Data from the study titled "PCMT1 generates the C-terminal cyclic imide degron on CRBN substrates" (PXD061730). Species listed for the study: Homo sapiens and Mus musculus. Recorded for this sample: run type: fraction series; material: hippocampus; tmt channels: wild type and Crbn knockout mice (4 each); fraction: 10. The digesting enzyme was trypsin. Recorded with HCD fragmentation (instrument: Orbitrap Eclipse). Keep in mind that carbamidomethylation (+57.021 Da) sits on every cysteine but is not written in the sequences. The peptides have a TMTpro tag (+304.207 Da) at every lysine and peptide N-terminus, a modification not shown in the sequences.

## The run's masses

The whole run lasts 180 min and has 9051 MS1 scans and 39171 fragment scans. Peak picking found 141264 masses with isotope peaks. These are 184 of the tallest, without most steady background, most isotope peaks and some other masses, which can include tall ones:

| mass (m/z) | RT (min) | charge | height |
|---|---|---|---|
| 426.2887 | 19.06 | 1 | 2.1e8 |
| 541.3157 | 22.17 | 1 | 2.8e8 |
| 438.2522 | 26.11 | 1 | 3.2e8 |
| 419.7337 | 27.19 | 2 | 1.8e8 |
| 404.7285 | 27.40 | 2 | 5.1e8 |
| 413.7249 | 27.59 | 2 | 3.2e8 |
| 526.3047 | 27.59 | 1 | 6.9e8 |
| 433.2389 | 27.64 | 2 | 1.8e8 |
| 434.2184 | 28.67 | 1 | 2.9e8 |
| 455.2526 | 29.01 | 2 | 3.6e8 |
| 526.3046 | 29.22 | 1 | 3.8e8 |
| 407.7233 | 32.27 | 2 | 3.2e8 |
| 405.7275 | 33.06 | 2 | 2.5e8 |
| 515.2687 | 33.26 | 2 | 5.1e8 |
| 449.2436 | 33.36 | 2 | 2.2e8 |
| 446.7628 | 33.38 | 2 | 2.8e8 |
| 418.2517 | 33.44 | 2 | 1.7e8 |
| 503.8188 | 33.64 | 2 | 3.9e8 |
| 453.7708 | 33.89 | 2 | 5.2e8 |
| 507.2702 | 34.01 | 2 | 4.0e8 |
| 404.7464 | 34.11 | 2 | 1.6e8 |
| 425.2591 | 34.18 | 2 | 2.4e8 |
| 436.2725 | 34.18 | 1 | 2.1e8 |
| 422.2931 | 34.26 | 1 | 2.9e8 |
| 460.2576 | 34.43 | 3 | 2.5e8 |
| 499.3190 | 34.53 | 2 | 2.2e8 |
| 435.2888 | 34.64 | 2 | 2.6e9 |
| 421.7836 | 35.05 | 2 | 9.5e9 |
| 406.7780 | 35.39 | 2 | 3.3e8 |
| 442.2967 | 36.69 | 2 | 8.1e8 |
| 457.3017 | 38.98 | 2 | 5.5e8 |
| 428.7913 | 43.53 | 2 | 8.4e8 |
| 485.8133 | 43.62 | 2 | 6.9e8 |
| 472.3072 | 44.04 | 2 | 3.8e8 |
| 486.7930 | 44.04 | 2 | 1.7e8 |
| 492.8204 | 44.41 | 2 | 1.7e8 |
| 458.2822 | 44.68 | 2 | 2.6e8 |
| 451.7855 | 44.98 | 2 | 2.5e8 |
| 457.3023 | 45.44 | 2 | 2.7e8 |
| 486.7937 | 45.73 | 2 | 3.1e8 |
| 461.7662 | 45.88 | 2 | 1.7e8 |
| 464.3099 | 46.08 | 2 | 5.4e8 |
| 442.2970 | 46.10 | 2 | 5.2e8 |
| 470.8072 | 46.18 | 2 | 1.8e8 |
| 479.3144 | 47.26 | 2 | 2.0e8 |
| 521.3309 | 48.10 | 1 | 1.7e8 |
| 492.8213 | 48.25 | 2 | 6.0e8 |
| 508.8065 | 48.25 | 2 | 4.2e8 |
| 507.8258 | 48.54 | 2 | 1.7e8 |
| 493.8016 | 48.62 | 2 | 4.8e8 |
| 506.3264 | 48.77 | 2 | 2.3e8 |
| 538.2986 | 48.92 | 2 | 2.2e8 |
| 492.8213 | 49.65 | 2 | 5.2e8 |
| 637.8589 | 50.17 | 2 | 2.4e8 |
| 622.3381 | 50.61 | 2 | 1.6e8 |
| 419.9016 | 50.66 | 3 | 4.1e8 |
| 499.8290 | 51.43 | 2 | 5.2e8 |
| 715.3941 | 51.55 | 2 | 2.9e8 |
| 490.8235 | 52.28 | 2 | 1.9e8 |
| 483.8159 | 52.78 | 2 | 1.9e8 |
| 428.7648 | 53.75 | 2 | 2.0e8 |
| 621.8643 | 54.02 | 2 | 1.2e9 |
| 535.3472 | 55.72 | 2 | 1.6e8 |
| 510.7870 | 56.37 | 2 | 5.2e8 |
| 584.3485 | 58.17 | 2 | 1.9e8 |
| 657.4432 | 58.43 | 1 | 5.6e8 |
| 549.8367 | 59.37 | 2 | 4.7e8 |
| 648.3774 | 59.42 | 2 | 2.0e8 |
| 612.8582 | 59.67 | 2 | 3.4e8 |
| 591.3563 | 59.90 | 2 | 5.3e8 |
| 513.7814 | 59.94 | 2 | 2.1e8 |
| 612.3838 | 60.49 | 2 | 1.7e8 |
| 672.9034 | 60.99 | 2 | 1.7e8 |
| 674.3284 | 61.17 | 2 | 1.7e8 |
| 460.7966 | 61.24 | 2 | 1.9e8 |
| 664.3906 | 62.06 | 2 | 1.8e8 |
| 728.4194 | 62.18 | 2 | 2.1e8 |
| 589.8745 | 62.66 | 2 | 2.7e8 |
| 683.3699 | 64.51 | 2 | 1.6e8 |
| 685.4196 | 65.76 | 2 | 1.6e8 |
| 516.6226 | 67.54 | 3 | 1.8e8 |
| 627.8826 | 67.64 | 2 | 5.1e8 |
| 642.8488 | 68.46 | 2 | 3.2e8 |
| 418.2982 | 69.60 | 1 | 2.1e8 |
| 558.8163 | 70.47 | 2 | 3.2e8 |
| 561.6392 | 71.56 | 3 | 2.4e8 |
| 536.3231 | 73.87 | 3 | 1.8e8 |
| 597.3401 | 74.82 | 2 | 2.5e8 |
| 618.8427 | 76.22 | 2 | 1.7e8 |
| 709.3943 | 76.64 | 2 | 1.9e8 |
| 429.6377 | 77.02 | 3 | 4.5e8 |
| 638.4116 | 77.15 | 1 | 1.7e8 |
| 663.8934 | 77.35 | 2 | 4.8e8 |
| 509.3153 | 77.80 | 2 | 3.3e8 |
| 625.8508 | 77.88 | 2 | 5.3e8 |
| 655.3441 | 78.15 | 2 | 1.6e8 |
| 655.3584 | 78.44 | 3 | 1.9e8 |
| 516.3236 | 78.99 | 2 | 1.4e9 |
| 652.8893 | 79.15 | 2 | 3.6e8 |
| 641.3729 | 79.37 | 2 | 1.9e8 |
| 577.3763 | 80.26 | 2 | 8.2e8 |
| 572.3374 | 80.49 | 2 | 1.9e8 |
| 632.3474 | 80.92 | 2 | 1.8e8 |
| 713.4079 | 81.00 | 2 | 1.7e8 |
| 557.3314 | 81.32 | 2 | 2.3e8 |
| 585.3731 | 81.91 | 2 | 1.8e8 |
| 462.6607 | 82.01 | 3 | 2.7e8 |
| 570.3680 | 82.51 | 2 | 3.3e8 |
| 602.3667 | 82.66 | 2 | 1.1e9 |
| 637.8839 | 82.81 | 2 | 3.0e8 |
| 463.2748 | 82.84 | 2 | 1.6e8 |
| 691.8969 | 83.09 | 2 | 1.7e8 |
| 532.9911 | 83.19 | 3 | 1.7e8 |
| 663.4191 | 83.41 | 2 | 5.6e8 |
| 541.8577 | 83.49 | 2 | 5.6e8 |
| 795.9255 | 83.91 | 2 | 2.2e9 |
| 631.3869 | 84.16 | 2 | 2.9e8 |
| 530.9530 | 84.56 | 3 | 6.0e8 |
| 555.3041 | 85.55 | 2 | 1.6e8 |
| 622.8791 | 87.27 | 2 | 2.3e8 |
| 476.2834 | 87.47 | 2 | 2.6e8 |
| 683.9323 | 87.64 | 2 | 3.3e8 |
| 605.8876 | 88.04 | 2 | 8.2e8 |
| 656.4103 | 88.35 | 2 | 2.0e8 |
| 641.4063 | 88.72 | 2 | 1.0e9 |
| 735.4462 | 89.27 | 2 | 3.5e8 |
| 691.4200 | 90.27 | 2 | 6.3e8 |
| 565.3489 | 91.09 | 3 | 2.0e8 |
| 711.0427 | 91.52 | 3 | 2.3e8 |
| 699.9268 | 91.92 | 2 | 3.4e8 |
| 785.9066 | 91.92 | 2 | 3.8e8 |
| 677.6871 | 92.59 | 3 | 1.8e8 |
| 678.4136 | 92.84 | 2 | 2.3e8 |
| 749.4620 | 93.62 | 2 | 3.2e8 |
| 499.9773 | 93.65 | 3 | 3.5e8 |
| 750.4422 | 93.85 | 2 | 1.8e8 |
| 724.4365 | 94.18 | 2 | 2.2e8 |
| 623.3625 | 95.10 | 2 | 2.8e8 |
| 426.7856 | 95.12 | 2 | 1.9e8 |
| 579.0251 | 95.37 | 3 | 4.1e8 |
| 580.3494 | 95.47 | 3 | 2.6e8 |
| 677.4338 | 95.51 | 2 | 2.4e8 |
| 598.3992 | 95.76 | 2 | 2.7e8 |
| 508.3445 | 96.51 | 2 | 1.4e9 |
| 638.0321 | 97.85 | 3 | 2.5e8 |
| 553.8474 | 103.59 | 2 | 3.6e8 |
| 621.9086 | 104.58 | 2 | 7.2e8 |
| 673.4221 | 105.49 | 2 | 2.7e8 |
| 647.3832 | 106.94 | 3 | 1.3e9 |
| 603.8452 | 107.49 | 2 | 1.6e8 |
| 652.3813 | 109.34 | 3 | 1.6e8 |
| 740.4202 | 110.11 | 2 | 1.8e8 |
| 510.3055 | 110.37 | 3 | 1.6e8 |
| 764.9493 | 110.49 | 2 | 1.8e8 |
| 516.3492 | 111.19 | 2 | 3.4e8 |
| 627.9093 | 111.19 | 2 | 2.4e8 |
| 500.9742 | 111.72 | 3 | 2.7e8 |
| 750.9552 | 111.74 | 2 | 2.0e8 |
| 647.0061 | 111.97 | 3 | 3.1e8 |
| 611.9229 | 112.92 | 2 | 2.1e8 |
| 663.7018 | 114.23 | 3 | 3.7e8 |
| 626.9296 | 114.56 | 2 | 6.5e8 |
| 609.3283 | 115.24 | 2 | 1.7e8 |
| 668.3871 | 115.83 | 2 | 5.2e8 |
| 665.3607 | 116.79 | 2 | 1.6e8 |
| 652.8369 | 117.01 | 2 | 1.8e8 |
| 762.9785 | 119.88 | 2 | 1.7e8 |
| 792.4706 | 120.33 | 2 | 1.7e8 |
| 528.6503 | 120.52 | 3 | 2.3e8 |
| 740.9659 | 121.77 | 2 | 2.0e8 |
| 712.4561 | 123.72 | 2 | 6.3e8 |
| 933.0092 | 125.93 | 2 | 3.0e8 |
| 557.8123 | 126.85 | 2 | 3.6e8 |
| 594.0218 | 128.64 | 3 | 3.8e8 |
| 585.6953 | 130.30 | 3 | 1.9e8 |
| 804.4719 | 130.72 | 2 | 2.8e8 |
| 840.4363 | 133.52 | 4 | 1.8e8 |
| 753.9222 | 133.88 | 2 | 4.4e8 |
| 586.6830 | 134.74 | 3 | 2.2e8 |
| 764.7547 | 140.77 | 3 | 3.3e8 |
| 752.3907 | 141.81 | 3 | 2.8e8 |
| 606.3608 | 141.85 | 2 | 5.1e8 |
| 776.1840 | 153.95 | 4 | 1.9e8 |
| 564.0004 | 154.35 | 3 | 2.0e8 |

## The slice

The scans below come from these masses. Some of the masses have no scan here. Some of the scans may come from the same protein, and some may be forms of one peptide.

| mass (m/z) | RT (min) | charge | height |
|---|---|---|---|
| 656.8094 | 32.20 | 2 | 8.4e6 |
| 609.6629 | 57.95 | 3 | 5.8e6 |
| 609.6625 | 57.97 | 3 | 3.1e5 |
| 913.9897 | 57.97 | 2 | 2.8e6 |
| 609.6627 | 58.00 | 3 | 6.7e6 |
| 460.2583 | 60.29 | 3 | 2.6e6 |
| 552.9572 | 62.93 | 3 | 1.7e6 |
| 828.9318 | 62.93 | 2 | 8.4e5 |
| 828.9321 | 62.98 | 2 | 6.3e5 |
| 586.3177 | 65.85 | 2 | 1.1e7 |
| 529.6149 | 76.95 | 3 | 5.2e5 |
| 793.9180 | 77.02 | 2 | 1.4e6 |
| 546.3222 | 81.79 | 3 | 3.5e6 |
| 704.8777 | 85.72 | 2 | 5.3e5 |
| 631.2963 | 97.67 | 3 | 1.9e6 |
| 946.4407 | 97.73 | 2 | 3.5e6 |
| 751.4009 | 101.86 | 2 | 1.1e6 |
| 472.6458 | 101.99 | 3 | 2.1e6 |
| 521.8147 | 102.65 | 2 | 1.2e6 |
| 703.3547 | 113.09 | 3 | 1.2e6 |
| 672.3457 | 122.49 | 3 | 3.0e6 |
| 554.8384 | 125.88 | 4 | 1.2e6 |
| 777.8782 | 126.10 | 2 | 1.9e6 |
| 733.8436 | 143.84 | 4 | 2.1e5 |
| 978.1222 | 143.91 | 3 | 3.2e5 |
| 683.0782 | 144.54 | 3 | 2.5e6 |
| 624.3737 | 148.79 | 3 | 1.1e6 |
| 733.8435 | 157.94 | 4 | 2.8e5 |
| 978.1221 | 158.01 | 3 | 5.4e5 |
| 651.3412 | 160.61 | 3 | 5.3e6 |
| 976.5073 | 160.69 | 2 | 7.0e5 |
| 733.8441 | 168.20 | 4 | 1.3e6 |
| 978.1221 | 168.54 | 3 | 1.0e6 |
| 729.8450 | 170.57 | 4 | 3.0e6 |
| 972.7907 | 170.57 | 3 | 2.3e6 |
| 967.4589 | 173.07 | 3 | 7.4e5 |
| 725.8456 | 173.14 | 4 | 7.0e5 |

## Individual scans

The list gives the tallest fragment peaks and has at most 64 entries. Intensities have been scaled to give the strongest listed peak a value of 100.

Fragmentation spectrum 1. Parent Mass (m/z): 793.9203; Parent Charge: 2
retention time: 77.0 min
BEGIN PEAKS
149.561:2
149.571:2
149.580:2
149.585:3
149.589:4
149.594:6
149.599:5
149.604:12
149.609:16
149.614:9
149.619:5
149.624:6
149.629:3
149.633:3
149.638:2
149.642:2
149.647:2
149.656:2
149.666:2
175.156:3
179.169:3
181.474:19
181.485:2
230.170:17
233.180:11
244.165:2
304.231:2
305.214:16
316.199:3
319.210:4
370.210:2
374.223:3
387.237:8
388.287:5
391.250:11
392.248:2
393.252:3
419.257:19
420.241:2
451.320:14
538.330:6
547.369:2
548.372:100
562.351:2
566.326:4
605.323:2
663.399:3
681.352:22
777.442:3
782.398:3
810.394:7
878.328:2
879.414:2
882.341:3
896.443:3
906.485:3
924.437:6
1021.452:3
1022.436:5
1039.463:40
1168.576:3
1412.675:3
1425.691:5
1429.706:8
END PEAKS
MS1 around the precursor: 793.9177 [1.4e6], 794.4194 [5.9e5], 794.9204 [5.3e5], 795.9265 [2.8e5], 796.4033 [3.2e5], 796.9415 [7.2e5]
Fragment assignments:
y1 +K	451.32
y2 +P	548.37
y3 +D	663.40
y4 +N	777.44
y5 +E	906.49
y7 +FD	1168.58
b1 +N	419.26
b2 +F	566.33
b3 +D	681.35
b4 +E	810.39
b5 +N	924.44
b6 +D	1039.46
b6-18	1021.45
b6-17	1022.44
a2	538.33
a4	782.40
a5	896.44
intact tag	305.21
Suggested sequence: NFDENDPK
ID confidence: 99%
Source protein: Rab GDP dissociation inhibitor alpha (Gdi1, P50396)

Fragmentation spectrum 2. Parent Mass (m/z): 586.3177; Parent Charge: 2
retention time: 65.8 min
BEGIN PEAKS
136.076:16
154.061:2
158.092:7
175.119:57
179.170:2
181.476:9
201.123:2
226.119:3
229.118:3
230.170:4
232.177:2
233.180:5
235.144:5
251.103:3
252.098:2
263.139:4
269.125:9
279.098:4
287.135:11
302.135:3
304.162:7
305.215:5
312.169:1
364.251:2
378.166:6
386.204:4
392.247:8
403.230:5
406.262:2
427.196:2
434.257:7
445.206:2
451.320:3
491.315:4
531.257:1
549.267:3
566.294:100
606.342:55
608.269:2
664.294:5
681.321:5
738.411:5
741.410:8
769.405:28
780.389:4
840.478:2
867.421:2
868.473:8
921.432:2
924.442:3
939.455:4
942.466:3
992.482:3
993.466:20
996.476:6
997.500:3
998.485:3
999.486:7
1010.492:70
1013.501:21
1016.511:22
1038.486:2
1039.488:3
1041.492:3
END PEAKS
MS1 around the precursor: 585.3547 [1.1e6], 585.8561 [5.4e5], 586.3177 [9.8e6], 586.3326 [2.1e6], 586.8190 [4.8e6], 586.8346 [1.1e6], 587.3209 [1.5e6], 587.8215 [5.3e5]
Fragment assignments:
y1 +R	175.12
y2 +E	304.16
y3 +V	403.23
y4 +Y	566.29
y5 +D	681.32
y6 +V	780.39
b1 +S	392.25
b2 +V	491.32
b3 +D	606.34
b4 +Y	769.41
b5 +V	868.47
y1-17	158.09
y2-17	287.14
y3-17	386.20
y4-17	549.27
y5-17	664.29
a1	364.25
a4	741.41
a5	840.48
int VE-28	201.12
int VE	229.12
int YV-28	235.14
int DY-28	251.10
int YV	263.14
int DY	279.10
int VDY	378.17
imm Y	136.08
intact tag	305.22
Suggested sequence: SVDYVER
ID confidence: 99%
Source protein: Syntaxin-1B (Stx1b, P61264)

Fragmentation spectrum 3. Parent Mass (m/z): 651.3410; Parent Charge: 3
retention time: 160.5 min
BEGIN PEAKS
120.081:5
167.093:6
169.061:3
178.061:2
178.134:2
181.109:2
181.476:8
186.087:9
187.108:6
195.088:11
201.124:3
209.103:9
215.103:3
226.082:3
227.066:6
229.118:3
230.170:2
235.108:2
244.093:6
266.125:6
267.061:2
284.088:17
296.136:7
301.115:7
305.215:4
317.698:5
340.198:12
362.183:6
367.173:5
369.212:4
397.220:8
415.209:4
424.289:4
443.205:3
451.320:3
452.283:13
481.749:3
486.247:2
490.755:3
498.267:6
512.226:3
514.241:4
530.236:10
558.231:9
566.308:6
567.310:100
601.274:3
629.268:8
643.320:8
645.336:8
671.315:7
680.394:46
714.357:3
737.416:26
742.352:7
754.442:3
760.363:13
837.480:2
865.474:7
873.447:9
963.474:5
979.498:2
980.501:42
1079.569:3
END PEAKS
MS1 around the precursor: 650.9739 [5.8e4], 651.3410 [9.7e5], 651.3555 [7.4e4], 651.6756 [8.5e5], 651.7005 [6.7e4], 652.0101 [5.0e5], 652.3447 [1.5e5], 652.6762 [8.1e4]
Fragment assignments:
y3 +HAL	340.20
y4 +G	397.22
y5 +T	498.27
y6 +F	645.34
y7 +D	760.36
y8 +I	873.45
b1 +F	452.28
b2 +D	567.31
b3 +L	680.39
b4 +G	737.42
b5 +Q	865.47
b6 +D	980.50
b7 +V	1079.57
y7-18	742.35
b6-17	963.47
a1	424.29
a5	837.48
int GH-28	167.09
int HA-28	181.11
int GQ	186.09
int DV-28	187.11
int GH	195.09
int DL-28	201.12
int HA	209.10
int DV	215.10
int DL	229.12
int QD	244.09
int GHA	266.13
int TGH	296.14
int GQD	301.12
int TGHA	367.17
int FTGH	443.21
imm F	120.08
intact tag	305.22
Suggested sequence: FDLGQDVIDFTGHAL
ID confidence: 99%
Source protein: Rab GDP dissociation inhibitor alpha (Gdi1, P50396) (or a close relative)

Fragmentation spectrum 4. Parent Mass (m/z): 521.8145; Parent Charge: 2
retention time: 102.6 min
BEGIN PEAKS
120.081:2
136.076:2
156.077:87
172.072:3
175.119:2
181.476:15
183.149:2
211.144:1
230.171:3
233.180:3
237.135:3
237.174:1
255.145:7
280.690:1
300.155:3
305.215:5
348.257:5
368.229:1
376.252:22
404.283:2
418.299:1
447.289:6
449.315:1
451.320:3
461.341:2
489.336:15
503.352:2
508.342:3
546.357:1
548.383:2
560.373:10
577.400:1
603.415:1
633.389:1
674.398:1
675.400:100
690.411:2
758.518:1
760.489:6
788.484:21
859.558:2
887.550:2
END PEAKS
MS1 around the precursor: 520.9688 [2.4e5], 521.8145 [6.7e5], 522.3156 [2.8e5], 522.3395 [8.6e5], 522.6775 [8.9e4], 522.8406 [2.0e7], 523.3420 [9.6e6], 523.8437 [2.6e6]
Fragment assignments:
y1 +H	156.08
y2 +V	255.15
y3 +L	368.23
b1 +A	376.25
b2 +L	489.34
b3 +A	560.37
b4 +D	675.40
b5 +L	788.48
b6 +V	887.55
y2-18	237.14
a1	348.26
a2	461.34
a5	760.49
a6	859.56
int LAD	300.16
intact tag	305.22
Suggested sequence: ALADLVH
ID confidence: 99%
Source protein: Ferrochelatase, mitochondrial (Fech, P22315)

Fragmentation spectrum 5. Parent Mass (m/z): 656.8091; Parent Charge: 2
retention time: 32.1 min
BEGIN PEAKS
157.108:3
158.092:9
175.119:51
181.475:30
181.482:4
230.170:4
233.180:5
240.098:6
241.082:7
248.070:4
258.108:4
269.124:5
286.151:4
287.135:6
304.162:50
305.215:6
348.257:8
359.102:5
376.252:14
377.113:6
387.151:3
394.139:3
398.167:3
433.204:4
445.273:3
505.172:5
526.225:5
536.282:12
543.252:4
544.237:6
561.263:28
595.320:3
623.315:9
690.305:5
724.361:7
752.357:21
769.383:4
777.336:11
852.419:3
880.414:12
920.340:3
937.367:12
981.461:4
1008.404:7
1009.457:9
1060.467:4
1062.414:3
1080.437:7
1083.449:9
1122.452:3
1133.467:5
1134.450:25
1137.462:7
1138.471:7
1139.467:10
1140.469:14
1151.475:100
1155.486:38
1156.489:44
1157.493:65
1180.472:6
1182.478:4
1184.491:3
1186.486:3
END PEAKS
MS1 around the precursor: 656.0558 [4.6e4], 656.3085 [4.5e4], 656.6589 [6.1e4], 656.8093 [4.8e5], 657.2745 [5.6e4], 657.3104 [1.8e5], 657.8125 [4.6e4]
Fragment assignments:
y1 +R	175.12
y2 +E	304.16
y3 +E	433.20
y4 +Q	561.26
y5 +E	690.31
y6 +S	777.34
y7 +C	937.37
b1 +A	376.25
b2 +C	536.28
b3 +S	623.32
b4 +E	752.36
b5 +Q	880.41
b6 +E	1009.46
y1-18	157.11
y1-17	158.09
y2-18	286.15
y2-17	287.14
y4-18	543.25
y4-17	544.24
y7-17	920.34
a1	348.26
a3	595.32
a4	724.36
a5	852.42
a6	981.46
int CSE-18	359.10
int CSE	377.11
int EQE	387.15
int CSEQ	505.17
intact tag	305.22
Suggested sequence: ACSEQEER
ID confidence: 99%
Source protein: Syntaxin-16 (Stx16, Q8BVI5)

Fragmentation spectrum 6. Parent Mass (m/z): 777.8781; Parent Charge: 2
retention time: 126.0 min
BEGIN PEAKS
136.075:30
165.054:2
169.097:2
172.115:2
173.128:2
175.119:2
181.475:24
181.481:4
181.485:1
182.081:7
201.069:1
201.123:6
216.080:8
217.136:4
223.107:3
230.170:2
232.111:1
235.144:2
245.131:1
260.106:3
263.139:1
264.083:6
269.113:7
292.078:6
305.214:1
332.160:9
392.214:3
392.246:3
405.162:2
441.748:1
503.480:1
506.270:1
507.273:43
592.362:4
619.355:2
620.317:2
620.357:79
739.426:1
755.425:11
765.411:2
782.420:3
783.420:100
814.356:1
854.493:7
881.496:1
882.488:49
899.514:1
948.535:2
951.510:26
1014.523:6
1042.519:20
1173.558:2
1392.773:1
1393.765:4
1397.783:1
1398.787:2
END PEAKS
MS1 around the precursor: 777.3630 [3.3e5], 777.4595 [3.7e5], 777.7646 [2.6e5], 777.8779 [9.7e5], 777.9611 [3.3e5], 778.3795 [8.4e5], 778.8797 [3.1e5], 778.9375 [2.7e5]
Fragment assignments:
y1 +Y	182.08
y2 +S	269.11
b1 +S	392.25
b2 +D	507.27
b3 +I	620.36
b4 +Y	783.42
b5 +V	882.49
b6 +C	1042.52
b7 +M	1173.56
b4-18	765.41
a3	592.36
a4	755.43
a5	854.49
a6	1014.52
int IS-28	173.13
int IS	201.12
int MI-28	217.14
int VC-28	232.11
int YV-28	235.14
int MI	245.13
int VC	260.11
int YV	263.14
int CM-28	264.08
int CM	292.08
int CMI	405.16
imm Y	136.08
intact tag	305.21
Suggested sequence: SDIYVCMISY
ID confidence: 99%
Source protein: Rab GDP dissociation inhibitor alpha (Gdi1, P50396)

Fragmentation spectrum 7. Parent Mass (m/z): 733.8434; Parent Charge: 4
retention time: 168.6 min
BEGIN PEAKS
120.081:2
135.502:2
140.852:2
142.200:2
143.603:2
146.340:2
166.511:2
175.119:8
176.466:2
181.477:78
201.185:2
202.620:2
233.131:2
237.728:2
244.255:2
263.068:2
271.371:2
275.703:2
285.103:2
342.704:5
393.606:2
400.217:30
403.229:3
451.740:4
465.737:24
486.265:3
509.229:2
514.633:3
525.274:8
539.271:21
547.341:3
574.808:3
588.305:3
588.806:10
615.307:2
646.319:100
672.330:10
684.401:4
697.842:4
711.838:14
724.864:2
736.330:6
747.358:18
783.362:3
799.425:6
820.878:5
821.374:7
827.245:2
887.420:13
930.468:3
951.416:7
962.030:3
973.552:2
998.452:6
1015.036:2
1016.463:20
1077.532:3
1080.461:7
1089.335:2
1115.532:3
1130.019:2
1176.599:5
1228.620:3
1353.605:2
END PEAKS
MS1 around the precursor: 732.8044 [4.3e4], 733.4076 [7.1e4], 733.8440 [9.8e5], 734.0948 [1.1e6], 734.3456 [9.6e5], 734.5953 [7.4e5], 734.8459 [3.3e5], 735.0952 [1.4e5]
Fragment assignments:
y1 +R	175.12
y3 +ID	403.23
y6 +GEM[+15.9949]	736.33
y8 +SQ	951.42
y9 +E	1080.46
y14^2	821.37
b2 +EL	547.34
b3 +H	684.40
b3^2	342.70
b4 +D	799.43
b4^2	400.22
b5 +M	930.47
b5^2	465.74
b6 +F	1077.53
b6^2	539.27
b7 +V	1176.60
b7^2	588.81
b8^2 +D	646.32
b9^2 +M	711.84
b10^2 +A	747.36
b11^2 +M[+15.9949]	820.88
y4-64	486.27
y5-64	615.31
y6-64	672.33
y8-64	887.42
y9-64	1016.46
y10-64	1115.53
y11-64	1228.62
imm F	120.08
Suggested sequence: ELHDMFVDMAM[+15.9949]LVESQGEM[+15.9949]IDR
ID confidence: 98%
Source protein: Syntaxin-1B (Stx1b, P61264)

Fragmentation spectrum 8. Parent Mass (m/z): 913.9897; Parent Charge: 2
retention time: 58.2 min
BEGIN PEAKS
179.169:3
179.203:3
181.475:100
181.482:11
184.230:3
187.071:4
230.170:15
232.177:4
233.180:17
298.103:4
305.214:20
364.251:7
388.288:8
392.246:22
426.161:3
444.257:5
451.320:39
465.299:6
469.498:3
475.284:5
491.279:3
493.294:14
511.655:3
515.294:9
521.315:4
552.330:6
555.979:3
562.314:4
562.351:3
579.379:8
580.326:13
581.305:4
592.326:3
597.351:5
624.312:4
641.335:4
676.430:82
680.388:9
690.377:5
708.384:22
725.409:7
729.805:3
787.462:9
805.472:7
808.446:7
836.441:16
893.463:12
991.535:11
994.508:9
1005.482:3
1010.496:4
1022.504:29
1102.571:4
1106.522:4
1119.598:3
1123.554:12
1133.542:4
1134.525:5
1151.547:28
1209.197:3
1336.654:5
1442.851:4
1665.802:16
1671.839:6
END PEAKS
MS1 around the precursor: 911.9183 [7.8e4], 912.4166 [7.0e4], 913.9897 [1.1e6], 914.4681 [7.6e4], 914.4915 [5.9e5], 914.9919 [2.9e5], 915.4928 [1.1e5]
Fragment assignments:
y1 +K	451.32
y2 +Q	579.38
y3 +P	676.43
y4 +E	805.47
y6 +GE	991.54
y7 +Q	1119.60
b1 +S	392.25
b2 +T	493.29
b3 +S	580.33
b4 +Q	708.38
b5 +Q	836.44
b6 +G	893.46
b7 +E	1022.50
b8 +E	1151.55
y2-17	562.35
y4-18	787.46
y7-17	1102.57
b2-18	475.28
b3-18	562.31
b4-18	690.38
b7-17	1005.48
b8-18	1133.54
b8-17	1134.53
a1	364.25
a2	465.30
a3	552.33
a4	680.39
a5	808.45
a7	994.51
a8	1123.55
int GE	187.07
intact tag	305.21
Suggested sequence: STSQQGEEPQK
ID confidence: 99%
Source protein: Synapsin-3 (Syn3, Q8JZP2)

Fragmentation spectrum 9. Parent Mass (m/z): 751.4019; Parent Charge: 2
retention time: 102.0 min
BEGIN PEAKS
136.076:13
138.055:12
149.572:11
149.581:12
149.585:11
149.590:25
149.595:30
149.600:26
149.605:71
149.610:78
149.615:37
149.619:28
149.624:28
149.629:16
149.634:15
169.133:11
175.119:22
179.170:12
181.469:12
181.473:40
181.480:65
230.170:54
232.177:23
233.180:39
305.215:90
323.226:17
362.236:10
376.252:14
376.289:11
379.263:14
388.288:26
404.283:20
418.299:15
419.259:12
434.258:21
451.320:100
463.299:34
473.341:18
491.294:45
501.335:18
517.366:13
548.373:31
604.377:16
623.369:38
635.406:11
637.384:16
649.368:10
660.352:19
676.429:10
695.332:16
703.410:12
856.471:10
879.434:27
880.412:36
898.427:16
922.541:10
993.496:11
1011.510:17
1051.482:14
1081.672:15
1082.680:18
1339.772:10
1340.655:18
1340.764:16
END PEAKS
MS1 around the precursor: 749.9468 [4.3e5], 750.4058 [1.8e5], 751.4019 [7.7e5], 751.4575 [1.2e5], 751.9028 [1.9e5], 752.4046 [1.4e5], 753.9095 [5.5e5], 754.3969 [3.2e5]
Fragment assignments:
y1 +K	451.32
y3 +GD	623.37
y5 +CD	898.43
y6 +L	1011.51
b1 +W	491.29
b2 +L	604.38
b4 +CD	879.43
b6 +GD	1051.48
y5-18	880.41
y6-18	993.50
a1	463.30
intact tag	305.22
Suggested sequence: WLCDGDK
ID confidence: 95%
Source protein: Prolow-density lipoprotein receptor-related protein 1 (Lrp1, Q91ZX7)

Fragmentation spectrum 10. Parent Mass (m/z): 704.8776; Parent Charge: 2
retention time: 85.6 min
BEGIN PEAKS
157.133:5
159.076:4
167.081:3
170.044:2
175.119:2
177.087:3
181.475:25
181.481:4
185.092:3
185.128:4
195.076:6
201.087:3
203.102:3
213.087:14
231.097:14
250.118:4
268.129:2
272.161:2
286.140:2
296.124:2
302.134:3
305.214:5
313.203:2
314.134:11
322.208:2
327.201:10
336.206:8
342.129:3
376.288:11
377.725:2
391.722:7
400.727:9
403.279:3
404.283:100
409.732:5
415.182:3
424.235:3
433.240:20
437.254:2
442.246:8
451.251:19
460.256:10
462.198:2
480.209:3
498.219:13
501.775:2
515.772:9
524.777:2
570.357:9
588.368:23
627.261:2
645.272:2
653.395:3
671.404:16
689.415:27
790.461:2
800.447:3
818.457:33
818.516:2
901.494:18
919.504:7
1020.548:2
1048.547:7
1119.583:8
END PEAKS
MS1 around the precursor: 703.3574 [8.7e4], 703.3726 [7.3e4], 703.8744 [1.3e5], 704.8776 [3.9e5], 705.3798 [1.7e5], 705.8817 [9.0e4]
Fragment assignments:
y2 +AS	177.09
b1 +V	404.28
b3 +PS	588.37
b4 +T	689.42
b5 +E	818.46
b6 +T	919.50
b7 +E	1048.55
b8 +A	1119.58
y2-18	159.08
y3-18	272.16
b3-18	570.36
b4-18	671.40
b5-18	800.45
b6-18	901.49
a1	376.29
a5	790.46
a7	1020.55
int AL-28	157.13
int PS-18	167.08
int PS	185.09
int AL	185.13
int EA	201.09
int TE-28	203.10
int TE-18	213.09
int TE	231.10
int PST-18	268.13
int PST	286.14
int TEA	302.13
int PSTE	415.18
int PSTETE	645.27
intact tag	305.21
Suggested sequence: VPSTETEALAS
ID confidence: 99%
Source protein: Rab GDP dissociation inhibitor alpha (Gdi1, P50396)

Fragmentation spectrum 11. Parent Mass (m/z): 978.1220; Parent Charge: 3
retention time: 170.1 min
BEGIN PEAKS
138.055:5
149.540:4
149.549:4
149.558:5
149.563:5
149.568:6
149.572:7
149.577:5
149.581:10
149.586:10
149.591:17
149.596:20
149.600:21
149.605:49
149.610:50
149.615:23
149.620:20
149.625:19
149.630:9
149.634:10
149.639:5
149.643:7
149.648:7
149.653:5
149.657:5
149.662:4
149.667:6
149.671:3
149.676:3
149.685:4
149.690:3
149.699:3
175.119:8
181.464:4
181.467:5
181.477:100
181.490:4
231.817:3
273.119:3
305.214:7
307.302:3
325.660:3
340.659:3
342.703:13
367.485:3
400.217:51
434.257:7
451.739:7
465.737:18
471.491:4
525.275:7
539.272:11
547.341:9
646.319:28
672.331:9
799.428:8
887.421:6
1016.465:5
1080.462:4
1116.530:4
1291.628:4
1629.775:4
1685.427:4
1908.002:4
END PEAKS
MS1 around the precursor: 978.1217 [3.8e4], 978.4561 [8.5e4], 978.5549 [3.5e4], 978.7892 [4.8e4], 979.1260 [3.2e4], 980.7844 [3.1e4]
Same neutral mass as scan 7, at another charge, but 2 min later. Shared peaks include that scan's b3^2, b4, b4^2, b5^2, b6^2, b8^2, y1 and y9.
Fragment assignments:
y1 +R	175.12
y9	1080.46
b1 +E	434.26
b2 +L	547.34
b3^2 +H	342.70
b4 +D	799.43
b4^2	400.22
b5^2 +M	465.74
b6^2 +F	539.27
b8 +VD	1291.63
b8^2	646.32
y2-17	273.12
y6-64	672.33
y8-64	887.42
y9-64	1016.47
intact tag	305.21
Suggested sequence: ELHDMFVDMAM[+15.9949]LVESQGEM[+15.9949]IDR
ID confidence: 50%
Also possible: ELHDMFVDM[+15.9949]AMLVESQGEM[+15.9949]IDR (35%)
Source protein: Syntaxin-1B (Stx1b, P61264)

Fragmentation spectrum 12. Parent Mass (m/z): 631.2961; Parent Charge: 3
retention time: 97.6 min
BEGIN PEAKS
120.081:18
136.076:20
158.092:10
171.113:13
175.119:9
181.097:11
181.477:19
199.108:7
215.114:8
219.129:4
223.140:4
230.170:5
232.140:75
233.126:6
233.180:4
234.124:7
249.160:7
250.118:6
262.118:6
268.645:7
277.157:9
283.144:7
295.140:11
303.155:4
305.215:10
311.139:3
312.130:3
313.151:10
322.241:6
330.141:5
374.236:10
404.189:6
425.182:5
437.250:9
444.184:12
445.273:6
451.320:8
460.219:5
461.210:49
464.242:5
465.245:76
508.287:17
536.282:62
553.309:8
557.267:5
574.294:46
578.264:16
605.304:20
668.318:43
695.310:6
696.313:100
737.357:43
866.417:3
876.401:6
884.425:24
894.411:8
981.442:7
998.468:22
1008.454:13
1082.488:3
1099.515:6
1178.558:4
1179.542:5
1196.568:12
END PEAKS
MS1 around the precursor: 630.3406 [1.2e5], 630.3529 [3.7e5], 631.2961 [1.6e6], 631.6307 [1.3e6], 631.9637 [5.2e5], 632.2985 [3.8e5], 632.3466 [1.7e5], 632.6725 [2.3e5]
Fragment assignments:
y1 +R	175.12
y2 +G	232.14
y4 +GD	404.19
y5 +G	461.21
y6 +L	574.29
y7 +Y	737.36
y8 +F	884.43
y9 +N	998.47
y10 +T	1099.52
y11 +P	1196.57
b1 +C	465.25
b2 +A	536.28
b3 +C	696.31
b5 +PT	894.41
b6 +N	1008.45
y1-17	158.09
y2-17	215.11
y3-17	330.14
y5-17	444.18
y6-17	557.27
y8-18	866.42
y9-17	981.44
y10-17	1082.49
y11-18	1178.56
y11-17	1179.54
b5-18	876.40
a1	437.25
a2	508.29
a3	668.32
int LG	171.11
int PT-18	181.10
int PT	199.11
int NF-28	234.12
int NF	262.12
int FY-28	283.14
int PTN-18	295.14
int FY	311.14
int PTN	313.15
int NFY	425.18
int PTNF	460.22
imm F	120.08
imm Y	136.08
intact tag	305.22
Suggested sequence: CACPTNFYLGGDGR
ID confidence: 99%
Source protein: Prolow-density lipoprotein receptor-related protein 1 (Lrp1, Q91ZX7)

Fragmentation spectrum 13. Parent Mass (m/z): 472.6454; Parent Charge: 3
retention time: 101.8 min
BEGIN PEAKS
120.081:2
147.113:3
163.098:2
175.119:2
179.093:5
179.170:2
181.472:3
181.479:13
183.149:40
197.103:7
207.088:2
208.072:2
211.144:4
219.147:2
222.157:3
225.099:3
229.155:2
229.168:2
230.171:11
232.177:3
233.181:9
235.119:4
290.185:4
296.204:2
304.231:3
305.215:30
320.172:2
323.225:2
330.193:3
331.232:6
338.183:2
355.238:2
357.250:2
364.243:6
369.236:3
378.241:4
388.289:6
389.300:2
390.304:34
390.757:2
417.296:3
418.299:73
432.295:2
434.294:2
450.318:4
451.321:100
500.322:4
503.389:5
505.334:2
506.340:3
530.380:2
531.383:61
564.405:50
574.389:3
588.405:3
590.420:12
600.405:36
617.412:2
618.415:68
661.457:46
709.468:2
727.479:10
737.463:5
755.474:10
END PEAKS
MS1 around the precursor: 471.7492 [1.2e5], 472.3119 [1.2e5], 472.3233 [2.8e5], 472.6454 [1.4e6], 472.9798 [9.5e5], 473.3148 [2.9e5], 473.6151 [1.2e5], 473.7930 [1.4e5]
Fragment assignments:
y1 +K	451.32
y2 +I	564.41
y3 +P	661.46
y3^2	331.23
b1 +I	418.30
b2 +L	531.38
b3 +S	618.42
b4 +H	755.47
b4^2	378.24
y1-17	434.29
b3-18	600.41
b4-18	737.46
b4-18^2	369.24
a1	390.30
a2	503.39
a3	590.42
a4	727.48
int PI-28	183.15
int SH-28	197.10
int SH-18	207.09
int PI	211.14
int SH	225.10
int HP	235.12
int LSH-18	320.17
int LSH	338.18
intact tag	305.22
Suggested sequence: ILSHPIK
ID confidence: 99%
Source protein: Rab GDP dissociation inhibitor alpha (Gdi1, P50396) (or a close relative)

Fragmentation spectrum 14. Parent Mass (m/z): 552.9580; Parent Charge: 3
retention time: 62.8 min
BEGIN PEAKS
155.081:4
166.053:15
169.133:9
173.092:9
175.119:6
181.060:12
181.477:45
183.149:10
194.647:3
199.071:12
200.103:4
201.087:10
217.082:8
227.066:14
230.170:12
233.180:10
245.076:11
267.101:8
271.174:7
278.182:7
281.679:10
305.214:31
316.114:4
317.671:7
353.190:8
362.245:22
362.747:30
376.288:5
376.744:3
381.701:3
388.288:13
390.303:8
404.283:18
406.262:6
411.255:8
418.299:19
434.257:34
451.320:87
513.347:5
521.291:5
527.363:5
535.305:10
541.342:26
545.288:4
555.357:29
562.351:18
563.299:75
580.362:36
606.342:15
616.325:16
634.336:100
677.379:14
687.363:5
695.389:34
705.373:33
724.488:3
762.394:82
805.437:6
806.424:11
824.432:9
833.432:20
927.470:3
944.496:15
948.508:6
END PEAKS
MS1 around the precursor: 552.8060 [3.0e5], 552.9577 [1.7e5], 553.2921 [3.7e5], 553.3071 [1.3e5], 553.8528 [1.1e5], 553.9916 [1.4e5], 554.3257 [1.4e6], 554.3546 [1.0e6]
Fragment assignments:
y1 +K	451.32
y2 +E	580.36
y3 +D	695.39
y4 +E	824.43
b1 +E	434.26
b2 +E	563.30
b3 +A	634.34
b4 +A	705.37
b5 +G	762.39
b6 +A	833.43
y2-18	562.35
y2-18^2	281.68
y3-18	677.38
y4-18	806.42
b2-18	545.29
b3-18	616.33
b4-18	687.36
a1	406.26
a2	535.31
a3	606.34
a6	805.44
int EA-28	173.09
int AAG	200.10
int EA	201.09
int ED-28	217.08
int ED-18	227.07
int ED	245.08
int AED	316.11
intact tag	305.21
Suggested sequence: EEAAGAEDEK
ID confidence: 99%
Source protein: Calmodulin-regulated spectrin-associated protein 2 (Camsap2, Q8C1B1)

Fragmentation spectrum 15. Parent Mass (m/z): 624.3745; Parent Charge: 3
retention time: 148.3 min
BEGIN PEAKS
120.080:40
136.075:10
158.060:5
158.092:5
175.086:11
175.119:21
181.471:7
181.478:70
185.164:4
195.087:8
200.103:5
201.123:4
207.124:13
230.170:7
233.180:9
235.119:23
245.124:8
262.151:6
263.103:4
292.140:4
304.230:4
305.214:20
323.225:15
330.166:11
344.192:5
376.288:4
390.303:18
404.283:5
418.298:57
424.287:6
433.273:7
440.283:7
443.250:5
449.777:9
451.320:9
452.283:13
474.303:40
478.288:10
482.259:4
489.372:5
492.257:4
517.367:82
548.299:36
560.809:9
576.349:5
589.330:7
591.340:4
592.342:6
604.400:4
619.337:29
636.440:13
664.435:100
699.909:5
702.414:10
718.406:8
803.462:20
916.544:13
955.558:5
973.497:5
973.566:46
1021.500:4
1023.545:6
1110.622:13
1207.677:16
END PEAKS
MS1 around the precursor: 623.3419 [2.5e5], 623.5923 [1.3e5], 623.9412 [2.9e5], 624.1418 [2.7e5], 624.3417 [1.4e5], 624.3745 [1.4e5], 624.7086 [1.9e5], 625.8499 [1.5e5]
Fragment assignments:
y1 +R	175.12
y2 +S	262.15
y4 +LV	474.30
y5 +D	589.33
y6 +L	702.41
y7 +T	803.46
y8 +I	916.54
y9 +G	973.57
y10 +H	1110.62
y11 +P	1207.68
b1 +I	418.30
b2 +V	517.37
b3 +F	664.44
b5^2 +PH	449.78
b6^2 +G	478.29
y1-17	158.09
y2-17	245.12
y3-17	344.19
y13-18^2	718.41
b8-18^2	576.35
a1	390.30
a2	489.37
a3	636.44
int HG	195.09
int PH-28	207.12
int PH	235.12
int PHG	292.14
int TLD	330.17
int ITLD	443.25
imm F	120.08
intact tag	305.21
Suggested sequence: IVFPHGITLDLVSR
ID confidence: 99%
Source protein: Prolow-density lipoprotein receptor-related protein 1 (Lrp1, Q91ZX7)

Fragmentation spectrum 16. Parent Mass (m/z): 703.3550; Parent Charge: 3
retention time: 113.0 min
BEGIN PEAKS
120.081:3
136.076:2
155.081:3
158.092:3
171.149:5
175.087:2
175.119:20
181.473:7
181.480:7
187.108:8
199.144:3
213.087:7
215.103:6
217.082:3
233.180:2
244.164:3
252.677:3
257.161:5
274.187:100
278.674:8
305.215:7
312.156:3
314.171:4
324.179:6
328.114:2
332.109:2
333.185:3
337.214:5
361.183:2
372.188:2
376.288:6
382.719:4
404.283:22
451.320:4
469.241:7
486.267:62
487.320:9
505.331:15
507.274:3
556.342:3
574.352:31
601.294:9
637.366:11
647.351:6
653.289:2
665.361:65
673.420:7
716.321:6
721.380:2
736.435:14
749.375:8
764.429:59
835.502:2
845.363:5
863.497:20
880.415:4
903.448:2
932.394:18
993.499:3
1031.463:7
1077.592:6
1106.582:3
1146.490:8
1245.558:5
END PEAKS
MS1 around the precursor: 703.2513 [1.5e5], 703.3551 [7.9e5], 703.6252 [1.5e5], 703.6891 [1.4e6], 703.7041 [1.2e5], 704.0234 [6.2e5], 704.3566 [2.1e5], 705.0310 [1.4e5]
Fragment assignments:
y1 +R	175.12
y2 +V	274.19
y4 +PD	486.27
y5 +D	601.29
y6 +D	716.32
y7 +E	845.36
y8 +S	932.39
y9 +V	1031.46
y10 +D	1146.49
y11 +V	1245.56
b1 +V	404.28
b2 +T	505.33
b3 +C	665.36
b4 +V	764.43
b5 +V	863.50
b7 +VD	1077.59
y1-17	158.09
y2-17	257.16
y3-17	372.19
y4-17	469.24
b2-18	487.32
b3-18	647.35
a1	376.29
a3	637.37
a4	736.44
a5	835.50
int VV-28	171.15
int VS	187.11
int VV	199.14
int DP	213.09
int VD	215.10
int SE	217.08
int PDV	312.16
int VVD	314.17
int DDP	328.11
int SED	332.11
intact tag	305.22
Suggested sequence: VTCVVVDVSEDDPDVR
ID confidence: 99%
Source protein: MAb 110 heavy chain (HC, A0A0F7QZE4)

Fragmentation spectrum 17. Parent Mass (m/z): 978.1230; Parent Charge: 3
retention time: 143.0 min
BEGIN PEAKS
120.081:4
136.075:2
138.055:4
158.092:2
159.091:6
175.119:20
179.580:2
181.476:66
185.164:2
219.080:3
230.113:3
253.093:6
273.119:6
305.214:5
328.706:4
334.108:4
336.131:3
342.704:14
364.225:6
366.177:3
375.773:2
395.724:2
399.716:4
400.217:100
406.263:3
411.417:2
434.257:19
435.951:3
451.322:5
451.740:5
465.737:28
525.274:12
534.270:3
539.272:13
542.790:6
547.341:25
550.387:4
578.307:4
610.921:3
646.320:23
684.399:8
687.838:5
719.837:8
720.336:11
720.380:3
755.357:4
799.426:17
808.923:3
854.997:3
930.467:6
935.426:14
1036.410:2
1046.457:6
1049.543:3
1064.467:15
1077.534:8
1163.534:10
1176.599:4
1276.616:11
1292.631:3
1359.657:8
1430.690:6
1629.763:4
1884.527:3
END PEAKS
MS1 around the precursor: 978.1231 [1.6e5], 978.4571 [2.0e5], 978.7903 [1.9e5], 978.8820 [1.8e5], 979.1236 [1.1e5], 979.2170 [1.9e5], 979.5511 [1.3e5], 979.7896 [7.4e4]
Same neutral mass as scan 7, in a different charge state, but 26 min earlier. A modification may sit on another residue here, which would move the fragments between the two sites. Shared peaks include scan 7's b4^2, b5, b5^2, b6, b6^2, b7, b8^2 and y1.
Fragment assignments:
y1 +R	175.12
y4 +MID	534.27
y6 +GE	720.34
y8 +SQ	935.43
y9 +E	1064.47
y10 +V	1163.53
y11 +L	1276.62
b1 +E	434.26
b2 +L	547.34
b3 +H	684.40
b3^2	342.70
b4 +D	799.43
b4^2	400.22
b5 +M	930.47
b5^2	465.74
b6 +F	1077.53
b6^2	539.27
b7 +V	1176.60
b8^2 +D	646.32
b9^2 +M[+15.9949]	719.84
b10^2 +A	755.36
y1-17	158.09
y2-17	273.12
y9-18	1046.46
y12-64	1359.66
y13-64	1430.69
a1	406.26
a6	1049.54
int M[+15.9949]A	219.08
int HD	253.09
int DM[+15.9949]A	334.11
int LHD	366.18
imm F	120.08
intact tag	305.21
Suggested sequence: ELHDMFVDM[+15.9949]AM[+15.9949]LVESQGEMIDR
ID confidence: 99%
Source protein: Syntaxin-1B (Stx1b, P61264)

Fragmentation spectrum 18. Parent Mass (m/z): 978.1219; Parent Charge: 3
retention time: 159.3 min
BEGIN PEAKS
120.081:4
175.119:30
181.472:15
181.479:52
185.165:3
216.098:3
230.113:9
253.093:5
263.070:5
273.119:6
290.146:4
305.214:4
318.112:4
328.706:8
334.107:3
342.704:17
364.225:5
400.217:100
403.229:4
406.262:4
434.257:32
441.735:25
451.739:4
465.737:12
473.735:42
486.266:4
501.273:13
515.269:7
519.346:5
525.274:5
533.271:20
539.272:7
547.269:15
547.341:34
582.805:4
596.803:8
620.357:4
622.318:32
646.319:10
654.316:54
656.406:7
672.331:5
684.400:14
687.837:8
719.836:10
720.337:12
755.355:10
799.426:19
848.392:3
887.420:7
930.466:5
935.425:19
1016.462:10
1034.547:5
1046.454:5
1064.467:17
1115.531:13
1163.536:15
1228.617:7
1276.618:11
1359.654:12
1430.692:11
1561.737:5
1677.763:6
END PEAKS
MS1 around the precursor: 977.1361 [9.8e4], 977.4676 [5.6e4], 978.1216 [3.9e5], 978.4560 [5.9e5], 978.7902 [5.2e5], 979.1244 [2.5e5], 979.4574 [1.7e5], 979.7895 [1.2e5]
Same neutral mass as scan 7, at another charge, but 9 min earlier. A modification may sit on another residue here, which would move the fragments between the two sites. Shared peaks include that scan's b2, b3, b3^2, b4, b4^2, y1 and y3.
Fragment assignments:
y1 +R	175.12
y2 +D	290.15
y3 +I	403.23
y6 +GEM	720.34
y7 +Q	848.39
y8 +S	935.43
y9 +E	1064.47
y10 +V	1163.54
y11 +L	1276.62
b1 +E	434.26
b2 +L	547.34
b3 +H	684.40
b3^2	342.70
b4 +D	799.43
b4^2	400.22
b5^2 +M[+15.9949]	473.74
b6^2 +F	547.27
b7^2 +V	596.80
b8^2 +D	654.32
b9^2 +M	719.84
b10^2 +A	755.36
y2-17	273.12
y9-18	1046.45
y12-64	1359.65
y13-64	1430.69
y14-64	1561.74
a1	406.26
a2	519.35
a3	656.41
int SQ	216.10
int HD	253.09
int DM[+15.9949]	263.07
int DMA	318.11
imm F	120.08
intact tag	305.21
Suggested sequence: ELHDM[+15.9949]FVDMAM[+15.9949]LVESQGEMIDR
ID confidence: 55%
Also possible: ELHDMFVDM[+15.9949]AM[+15.9949]LVESQGEMIDR (40%)
Source protein: Syntaxin-1B (Stx1b, P61264)

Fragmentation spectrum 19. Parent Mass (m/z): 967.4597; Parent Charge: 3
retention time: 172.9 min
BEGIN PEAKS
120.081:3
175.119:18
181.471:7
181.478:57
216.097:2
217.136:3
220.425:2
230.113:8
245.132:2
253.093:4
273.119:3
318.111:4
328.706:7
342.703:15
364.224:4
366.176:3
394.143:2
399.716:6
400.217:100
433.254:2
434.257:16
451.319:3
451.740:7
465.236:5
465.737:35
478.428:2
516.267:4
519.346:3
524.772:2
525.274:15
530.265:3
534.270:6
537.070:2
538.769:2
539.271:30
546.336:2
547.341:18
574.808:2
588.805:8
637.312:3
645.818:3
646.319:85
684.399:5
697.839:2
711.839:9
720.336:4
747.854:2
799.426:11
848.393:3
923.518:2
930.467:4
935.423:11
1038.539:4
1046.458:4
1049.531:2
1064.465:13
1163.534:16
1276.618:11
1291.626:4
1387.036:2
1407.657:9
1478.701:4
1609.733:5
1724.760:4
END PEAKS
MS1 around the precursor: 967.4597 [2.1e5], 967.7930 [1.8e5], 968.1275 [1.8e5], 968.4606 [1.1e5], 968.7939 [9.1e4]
Compared with scan 7, the neutral mass is about 31.99 Da lighter. Recurring here: scan 7's b4^2, b5, b5^2, b6^2, b7^2, b8^2, b9^2 and y1.
Fragment assignments:
y1 +R	175.12
y4 +MID	534.27
y6 +GE	720.34
y7 +Q	848.39
y8 +S	935.42
y9 +E	1064.47
y10 +V	1163.53
y11 +L	1276.62
y12 +M	1407.66
y13 +A	1478.70
y14 +M	1609.73
y15 +D	1724.76
b1 +E	434.26
b2 +L	547.34
b3 +H	684.40
b3^2	342.70
b4 +D	799.43
b4^2	400.22
b5 +M	930.47
b5^2	465.74
b6^2 +F	539.27
b7^2 +V	588.81
b8 +D	1291.63
b8^2	646.32
b9^2 +M	711.84
y2-17	273.12
y9-18	1046.46
b6-18^2	530.27
b8-18^2	637.31
a2	519.35
int SQ	216.10
int ML-28	217.14
int ML	245.13
int HD	253.09
int DMA	318.11
int LHD	366.18
int DMF	394.14
imm F	120.08
Suggested sequence: ELHDMFVDMAMLVESQGEMIDR
ID confidence: 99%
Source protein: Syntaxin-1B (Stx1b, P61264)

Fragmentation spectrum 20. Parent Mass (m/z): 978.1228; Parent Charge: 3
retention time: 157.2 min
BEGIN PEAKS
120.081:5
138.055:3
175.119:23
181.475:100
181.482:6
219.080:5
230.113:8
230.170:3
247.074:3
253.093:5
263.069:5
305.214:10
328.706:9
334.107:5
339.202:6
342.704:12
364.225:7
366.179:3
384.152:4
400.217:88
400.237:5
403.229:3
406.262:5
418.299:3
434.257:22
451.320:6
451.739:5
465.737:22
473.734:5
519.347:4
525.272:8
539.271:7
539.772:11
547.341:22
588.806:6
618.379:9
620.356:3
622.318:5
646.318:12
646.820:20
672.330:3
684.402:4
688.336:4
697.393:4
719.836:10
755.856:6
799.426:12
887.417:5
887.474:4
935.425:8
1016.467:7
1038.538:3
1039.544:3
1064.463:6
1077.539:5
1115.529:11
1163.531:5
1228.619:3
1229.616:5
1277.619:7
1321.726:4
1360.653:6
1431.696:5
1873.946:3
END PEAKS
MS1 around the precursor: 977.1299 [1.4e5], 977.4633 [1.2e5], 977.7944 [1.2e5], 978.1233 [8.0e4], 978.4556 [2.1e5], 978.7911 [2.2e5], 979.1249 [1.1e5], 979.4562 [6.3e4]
Same precursor as scan 17, but 14 min later. Shared peaks include scan 17's b6, b6^2, b8^2, b9^2, y1, y8, y9 and y10.
Fragment assignments:
y1 +R	175.12
y3 +ID	403.23
y8	935.43
y9 +E	1064.46
y10 +V	1163.53
b1 +E	434.26
b2 +L	547.34
b3 +H	684.40
b3^2	342.70
b4 +D	799.43
b4^2	400.22
b5^2 +M	465.74
b6 +F	1077.54
b6^2	539.27
b7^2 +V	588.81
b8^2 +D	646.32
b9^2 +M[+15.9949]	719.84
a1	406.26
a2	519.35
int M[+15.9949]A	219.08
int DM	247.07
int HD	253.09
int DM[+15.9949]	263.07
int DM[+15.9949]A	334.11
int LHD	366.18
imm F	120.08
intact tag	305.21
Suggested sequence: ELHDMFVDM[+15.9949]AM[+15.9949]LVESQGEMIDR
ID confidence: 99%
Source protein: Syntaxin-1B (Stx1b, P61264)

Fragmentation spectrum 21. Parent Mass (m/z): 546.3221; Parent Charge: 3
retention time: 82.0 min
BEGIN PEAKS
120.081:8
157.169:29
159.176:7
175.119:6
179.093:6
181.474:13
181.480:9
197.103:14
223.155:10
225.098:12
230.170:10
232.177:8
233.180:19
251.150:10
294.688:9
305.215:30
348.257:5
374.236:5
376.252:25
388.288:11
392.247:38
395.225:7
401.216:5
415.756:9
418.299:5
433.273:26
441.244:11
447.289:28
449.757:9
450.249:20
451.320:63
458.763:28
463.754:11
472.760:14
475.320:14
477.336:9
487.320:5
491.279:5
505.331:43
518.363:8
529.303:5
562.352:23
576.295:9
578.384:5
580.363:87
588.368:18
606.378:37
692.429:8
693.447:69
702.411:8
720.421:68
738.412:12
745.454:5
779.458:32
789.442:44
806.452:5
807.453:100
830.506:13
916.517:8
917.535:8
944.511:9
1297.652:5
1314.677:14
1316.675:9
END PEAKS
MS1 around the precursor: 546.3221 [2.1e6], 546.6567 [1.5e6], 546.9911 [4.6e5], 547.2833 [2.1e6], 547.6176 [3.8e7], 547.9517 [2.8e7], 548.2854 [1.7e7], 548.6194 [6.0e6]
Fragment assignments:
y1 +K	451.32
y2 +E	580.36
y3 +L	693.45
y4 +H	830.51
y4^2	415.76
y5 +S	917.54
b1 +S	392.25
b2 +L	505.33
b3 +T	606.38
b4 +N	720.42
b5 +S	807.45
b6 +H	944.51
b6^2	472.76
b7^2 +L	529.30
y2-18	562.35
b2-18	487.32
b3-18	588.37
b4-18	702.41
b5-18	789.44
b6-18^2	463.75
a2	477.34
a3	578.38
a4	692.43
a5	779.46
a6	916.52
int SH-28	197.10
int HL-28	223.16
int SH	225.10
int HL	251.15
intact tag	305.22
Suggested sequence: SLTNSHLEK
ID confidence: 99%
Source protein: Sodium-coupled neutral amino acid symporter 1 (Slc38a1, Q8K2P7)

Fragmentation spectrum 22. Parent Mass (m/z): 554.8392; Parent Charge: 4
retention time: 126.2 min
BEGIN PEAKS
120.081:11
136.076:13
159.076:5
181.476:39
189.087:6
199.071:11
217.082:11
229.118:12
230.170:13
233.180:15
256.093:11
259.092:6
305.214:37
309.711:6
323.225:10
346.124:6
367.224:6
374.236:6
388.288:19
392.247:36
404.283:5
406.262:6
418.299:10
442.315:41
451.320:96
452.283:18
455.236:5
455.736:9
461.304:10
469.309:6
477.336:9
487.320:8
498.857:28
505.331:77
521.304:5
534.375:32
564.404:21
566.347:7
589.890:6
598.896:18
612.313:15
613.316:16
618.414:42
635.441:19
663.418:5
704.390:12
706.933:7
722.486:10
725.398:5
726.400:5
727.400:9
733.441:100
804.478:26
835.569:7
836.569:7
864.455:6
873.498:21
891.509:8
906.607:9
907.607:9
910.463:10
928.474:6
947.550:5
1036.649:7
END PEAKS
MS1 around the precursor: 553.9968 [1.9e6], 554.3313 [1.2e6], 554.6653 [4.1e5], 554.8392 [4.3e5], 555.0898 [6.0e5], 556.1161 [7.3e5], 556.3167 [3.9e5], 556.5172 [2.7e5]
Fragment assignments:
y1 +K	451.32
y2^2 +K	442.32
y3^2 +I	498.86
y4^2 +A	534.38
y5^2 +E	598.90
y6^2 +E	663.42
y7^2 +S	706.93
b1 +S	392.25
b2 +L	505.33
b3 +L	618.41
b4 +D	733.44
b5 +A	804.48
b6 +S	891.51
y5-18^2	589.89
b2-18	487.32
b6-18	873.50
a2	477.34
int AS	159.08
int SE-28	189.09
int SE-18	199.07
int SE	217.08
int LD	229.12
int EE	259.09
int SEE	346.12
intact tag	305.21
Suggested sequence: SLLDASEEAIKK
ID confidence: 99%
Source protein: Vinculin (Vcl, Q64727)

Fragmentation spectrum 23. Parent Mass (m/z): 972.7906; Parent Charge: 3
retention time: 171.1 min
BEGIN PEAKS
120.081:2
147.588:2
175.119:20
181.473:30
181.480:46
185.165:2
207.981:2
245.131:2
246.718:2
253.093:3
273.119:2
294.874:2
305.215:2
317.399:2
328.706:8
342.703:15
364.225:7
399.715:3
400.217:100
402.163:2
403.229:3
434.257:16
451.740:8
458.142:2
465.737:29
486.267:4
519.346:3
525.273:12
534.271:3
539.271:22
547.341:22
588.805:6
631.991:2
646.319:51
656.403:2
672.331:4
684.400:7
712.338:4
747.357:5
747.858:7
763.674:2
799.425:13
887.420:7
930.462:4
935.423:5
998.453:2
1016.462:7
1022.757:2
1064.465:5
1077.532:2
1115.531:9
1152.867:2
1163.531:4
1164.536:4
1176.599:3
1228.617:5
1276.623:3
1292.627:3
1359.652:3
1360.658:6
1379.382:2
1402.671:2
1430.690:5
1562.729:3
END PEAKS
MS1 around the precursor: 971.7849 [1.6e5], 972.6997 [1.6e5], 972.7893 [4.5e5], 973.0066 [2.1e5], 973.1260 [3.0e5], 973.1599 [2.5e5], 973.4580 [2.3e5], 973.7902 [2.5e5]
Against scan 7, the neutral mass is about 15.99 Da lighter. Shared peaks include that scan's b6, b6^2, b7, b7^2, b8^2, b10^2, y1 and y3. Moved by the same mass: scan 7's y8 to 935.42, y9 to 1064.47.
Fragment assignments:
y1 +R	175.12
y3 +ID	403.23
y4 +M	534.27
y8	935.42
y9 +E	1064.47
y10 +V	1163.53
y11 +L	1276.62
y12^2 +M[+15.9949]	712.34
b1 +E	434.26
b2 +L	547.34
b3 +H	684.40
b3^2	342.70
b4 +D	799.43
b4^2	400.22
b5 +M	930.46
b5^2	465.74
b6 +F	1077.53
b6^2	539.27
b7 +V	1176.60
b7^2	588.81
b8^2 +D	646.32
b10^2 +MA	747.36
y2-17	273.12
y12-64	1359.65
y13-64	1430.69
a2	519.35
a3	656.40
int MI	245.13
int HD	253.09
int ESQG	402.16
imm F	120.08
intact tag	305.22
b10^2 M+1	747.86
y10 M+1	1164.54
Suggested sequence: ELHDMFVDMAM[+15.9949]LVESQGEMIDR
ID confidence: 95%
Source protein: Syntaxin-1B (Stx1b, P61264)

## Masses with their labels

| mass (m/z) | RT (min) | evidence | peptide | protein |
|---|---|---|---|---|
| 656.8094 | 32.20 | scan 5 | ACSEQEER | Stx16 |
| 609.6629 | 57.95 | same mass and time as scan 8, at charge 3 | STSQQGEEPQK | Syn3 |
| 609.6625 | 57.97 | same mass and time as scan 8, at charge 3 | STSQQGEEPQK | Syn3 |
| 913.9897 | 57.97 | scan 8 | STSQQGEEPQK | Syn3 |
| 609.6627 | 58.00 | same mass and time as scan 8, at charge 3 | STSQQGEEPQK | Syn3 |
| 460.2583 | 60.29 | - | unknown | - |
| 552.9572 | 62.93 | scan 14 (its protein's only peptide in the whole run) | EEAAGAEDEK | Camsap2 (rests on one peptide) |
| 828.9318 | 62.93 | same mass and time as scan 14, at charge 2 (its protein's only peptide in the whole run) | EEAAGAEDEK | Camsap2 (rests on one peptide) |
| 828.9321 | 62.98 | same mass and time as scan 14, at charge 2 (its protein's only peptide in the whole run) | EEAAGAEDEK | Camsap2 (rests on one peptide) |
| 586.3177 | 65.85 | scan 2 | SVDYVER | Stx1b |
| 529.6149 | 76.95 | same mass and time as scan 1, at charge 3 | NFDENDPK | Gdi1 |
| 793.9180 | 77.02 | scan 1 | NFDENDPK | Gdi1 |
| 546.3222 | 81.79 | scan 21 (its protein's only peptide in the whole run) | SLTNSHLEK | Slc38a1 (rests on one peptide) |
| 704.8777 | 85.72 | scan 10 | VPSTETEALAS | Gdi1 |
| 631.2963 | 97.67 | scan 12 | CACPTNFYLGGDGR | Lrp1 |
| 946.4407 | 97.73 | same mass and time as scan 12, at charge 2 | CACPTNFYLGGDGR | Lrp1 |
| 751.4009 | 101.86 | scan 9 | WLCDGDK | Lrp1 |
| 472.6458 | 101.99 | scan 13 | ILSHPIK | Gdi1 (or a close relative) |
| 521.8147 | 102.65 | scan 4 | ALADLVH | Fech |
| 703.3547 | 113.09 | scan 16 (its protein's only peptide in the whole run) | VTCVVVDVSEDDPDVR | MAb 110 heavy chain (A0A0F7QZE4) (rests on one peptide) |
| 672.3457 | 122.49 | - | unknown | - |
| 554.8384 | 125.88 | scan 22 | SLLDASEEAIKK | Vcl |
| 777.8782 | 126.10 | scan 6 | SDIYVCMISY | Gdi1 |
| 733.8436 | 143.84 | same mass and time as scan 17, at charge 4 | ELHDMFVDM[+15.9949]AM[+15.9949]LVESQGEMIDR | Stx1b |
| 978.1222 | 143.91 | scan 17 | ELHDMFVDM[+15.9949]AM[+15.9949]LVESQGEMIDR | Stx1b |
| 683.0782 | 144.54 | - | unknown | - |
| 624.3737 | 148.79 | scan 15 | IVFPHGITLDLVSR | Lrp1 |
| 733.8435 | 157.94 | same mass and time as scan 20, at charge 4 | ELHDMFVDM[+15.9949]AM[+15.9949]LVESQGEMIDR | Stx1b |
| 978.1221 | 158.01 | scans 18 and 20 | ELHDMFVDM[+15.9949]AM[+15.9949]LVESQGEMIDR | Stx1b |
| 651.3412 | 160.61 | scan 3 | FDLGQDVIDFTGHAL | Gdi1 (or a close relative) |
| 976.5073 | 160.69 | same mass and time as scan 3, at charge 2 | FDLGQDVIDFTGHAL | Gdi1 (or a close relative) |
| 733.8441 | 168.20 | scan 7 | ELHDMFVDMAM[+15.9949]LVESQGEM[+15.9949]IDR | Stx1b |
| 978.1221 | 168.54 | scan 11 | ELHDMFVDMAM[+15.9949]LVESQGEM[+15.9949]IDR (site uncertain) | Stx1b |
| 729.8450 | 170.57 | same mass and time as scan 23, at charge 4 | ELHDMFVDMAM[+15.9949]LVESQGEMIDR | Stx1b |
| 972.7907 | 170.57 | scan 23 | ELHDMFVDMAM[+15.9949]LVESQGEMIDR | Stx1b |
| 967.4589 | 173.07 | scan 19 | ELHDMFVDMAMLVESQGEMIDR | Stx1b |
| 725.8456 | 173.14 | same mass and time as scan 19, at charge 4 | ELHDMFVDMAMLVESQGEMIDR | Stx1b |

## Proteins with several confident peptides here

- Scans 1, 3, 6, 10 and 13: 5 peptides of Rab GDP dissociation inhibitor alpha (Gdi1, P50396). These scans cover residues 119-129, 149-156, 175-189, 303-309 and 330-339 of its 447 residues. 2 of the peptides could also come from a close relative.
- Scans 2, 7, 11, 17, 18, 19, 20 and 23: 2 peptides of Syntaxin-1B (Stx1b, P61264). These scans cover residues 210-231 and 239-245 of its 288 residues.
- Scans 9, 12 and 15: 3 peptides of Prolow-density lipoprotein receptor-related protein 1 (Lrp1, Q91ZX7). These scans cover residues 367-380, 2793-2799 and 3316-3329 of its 4545 residues.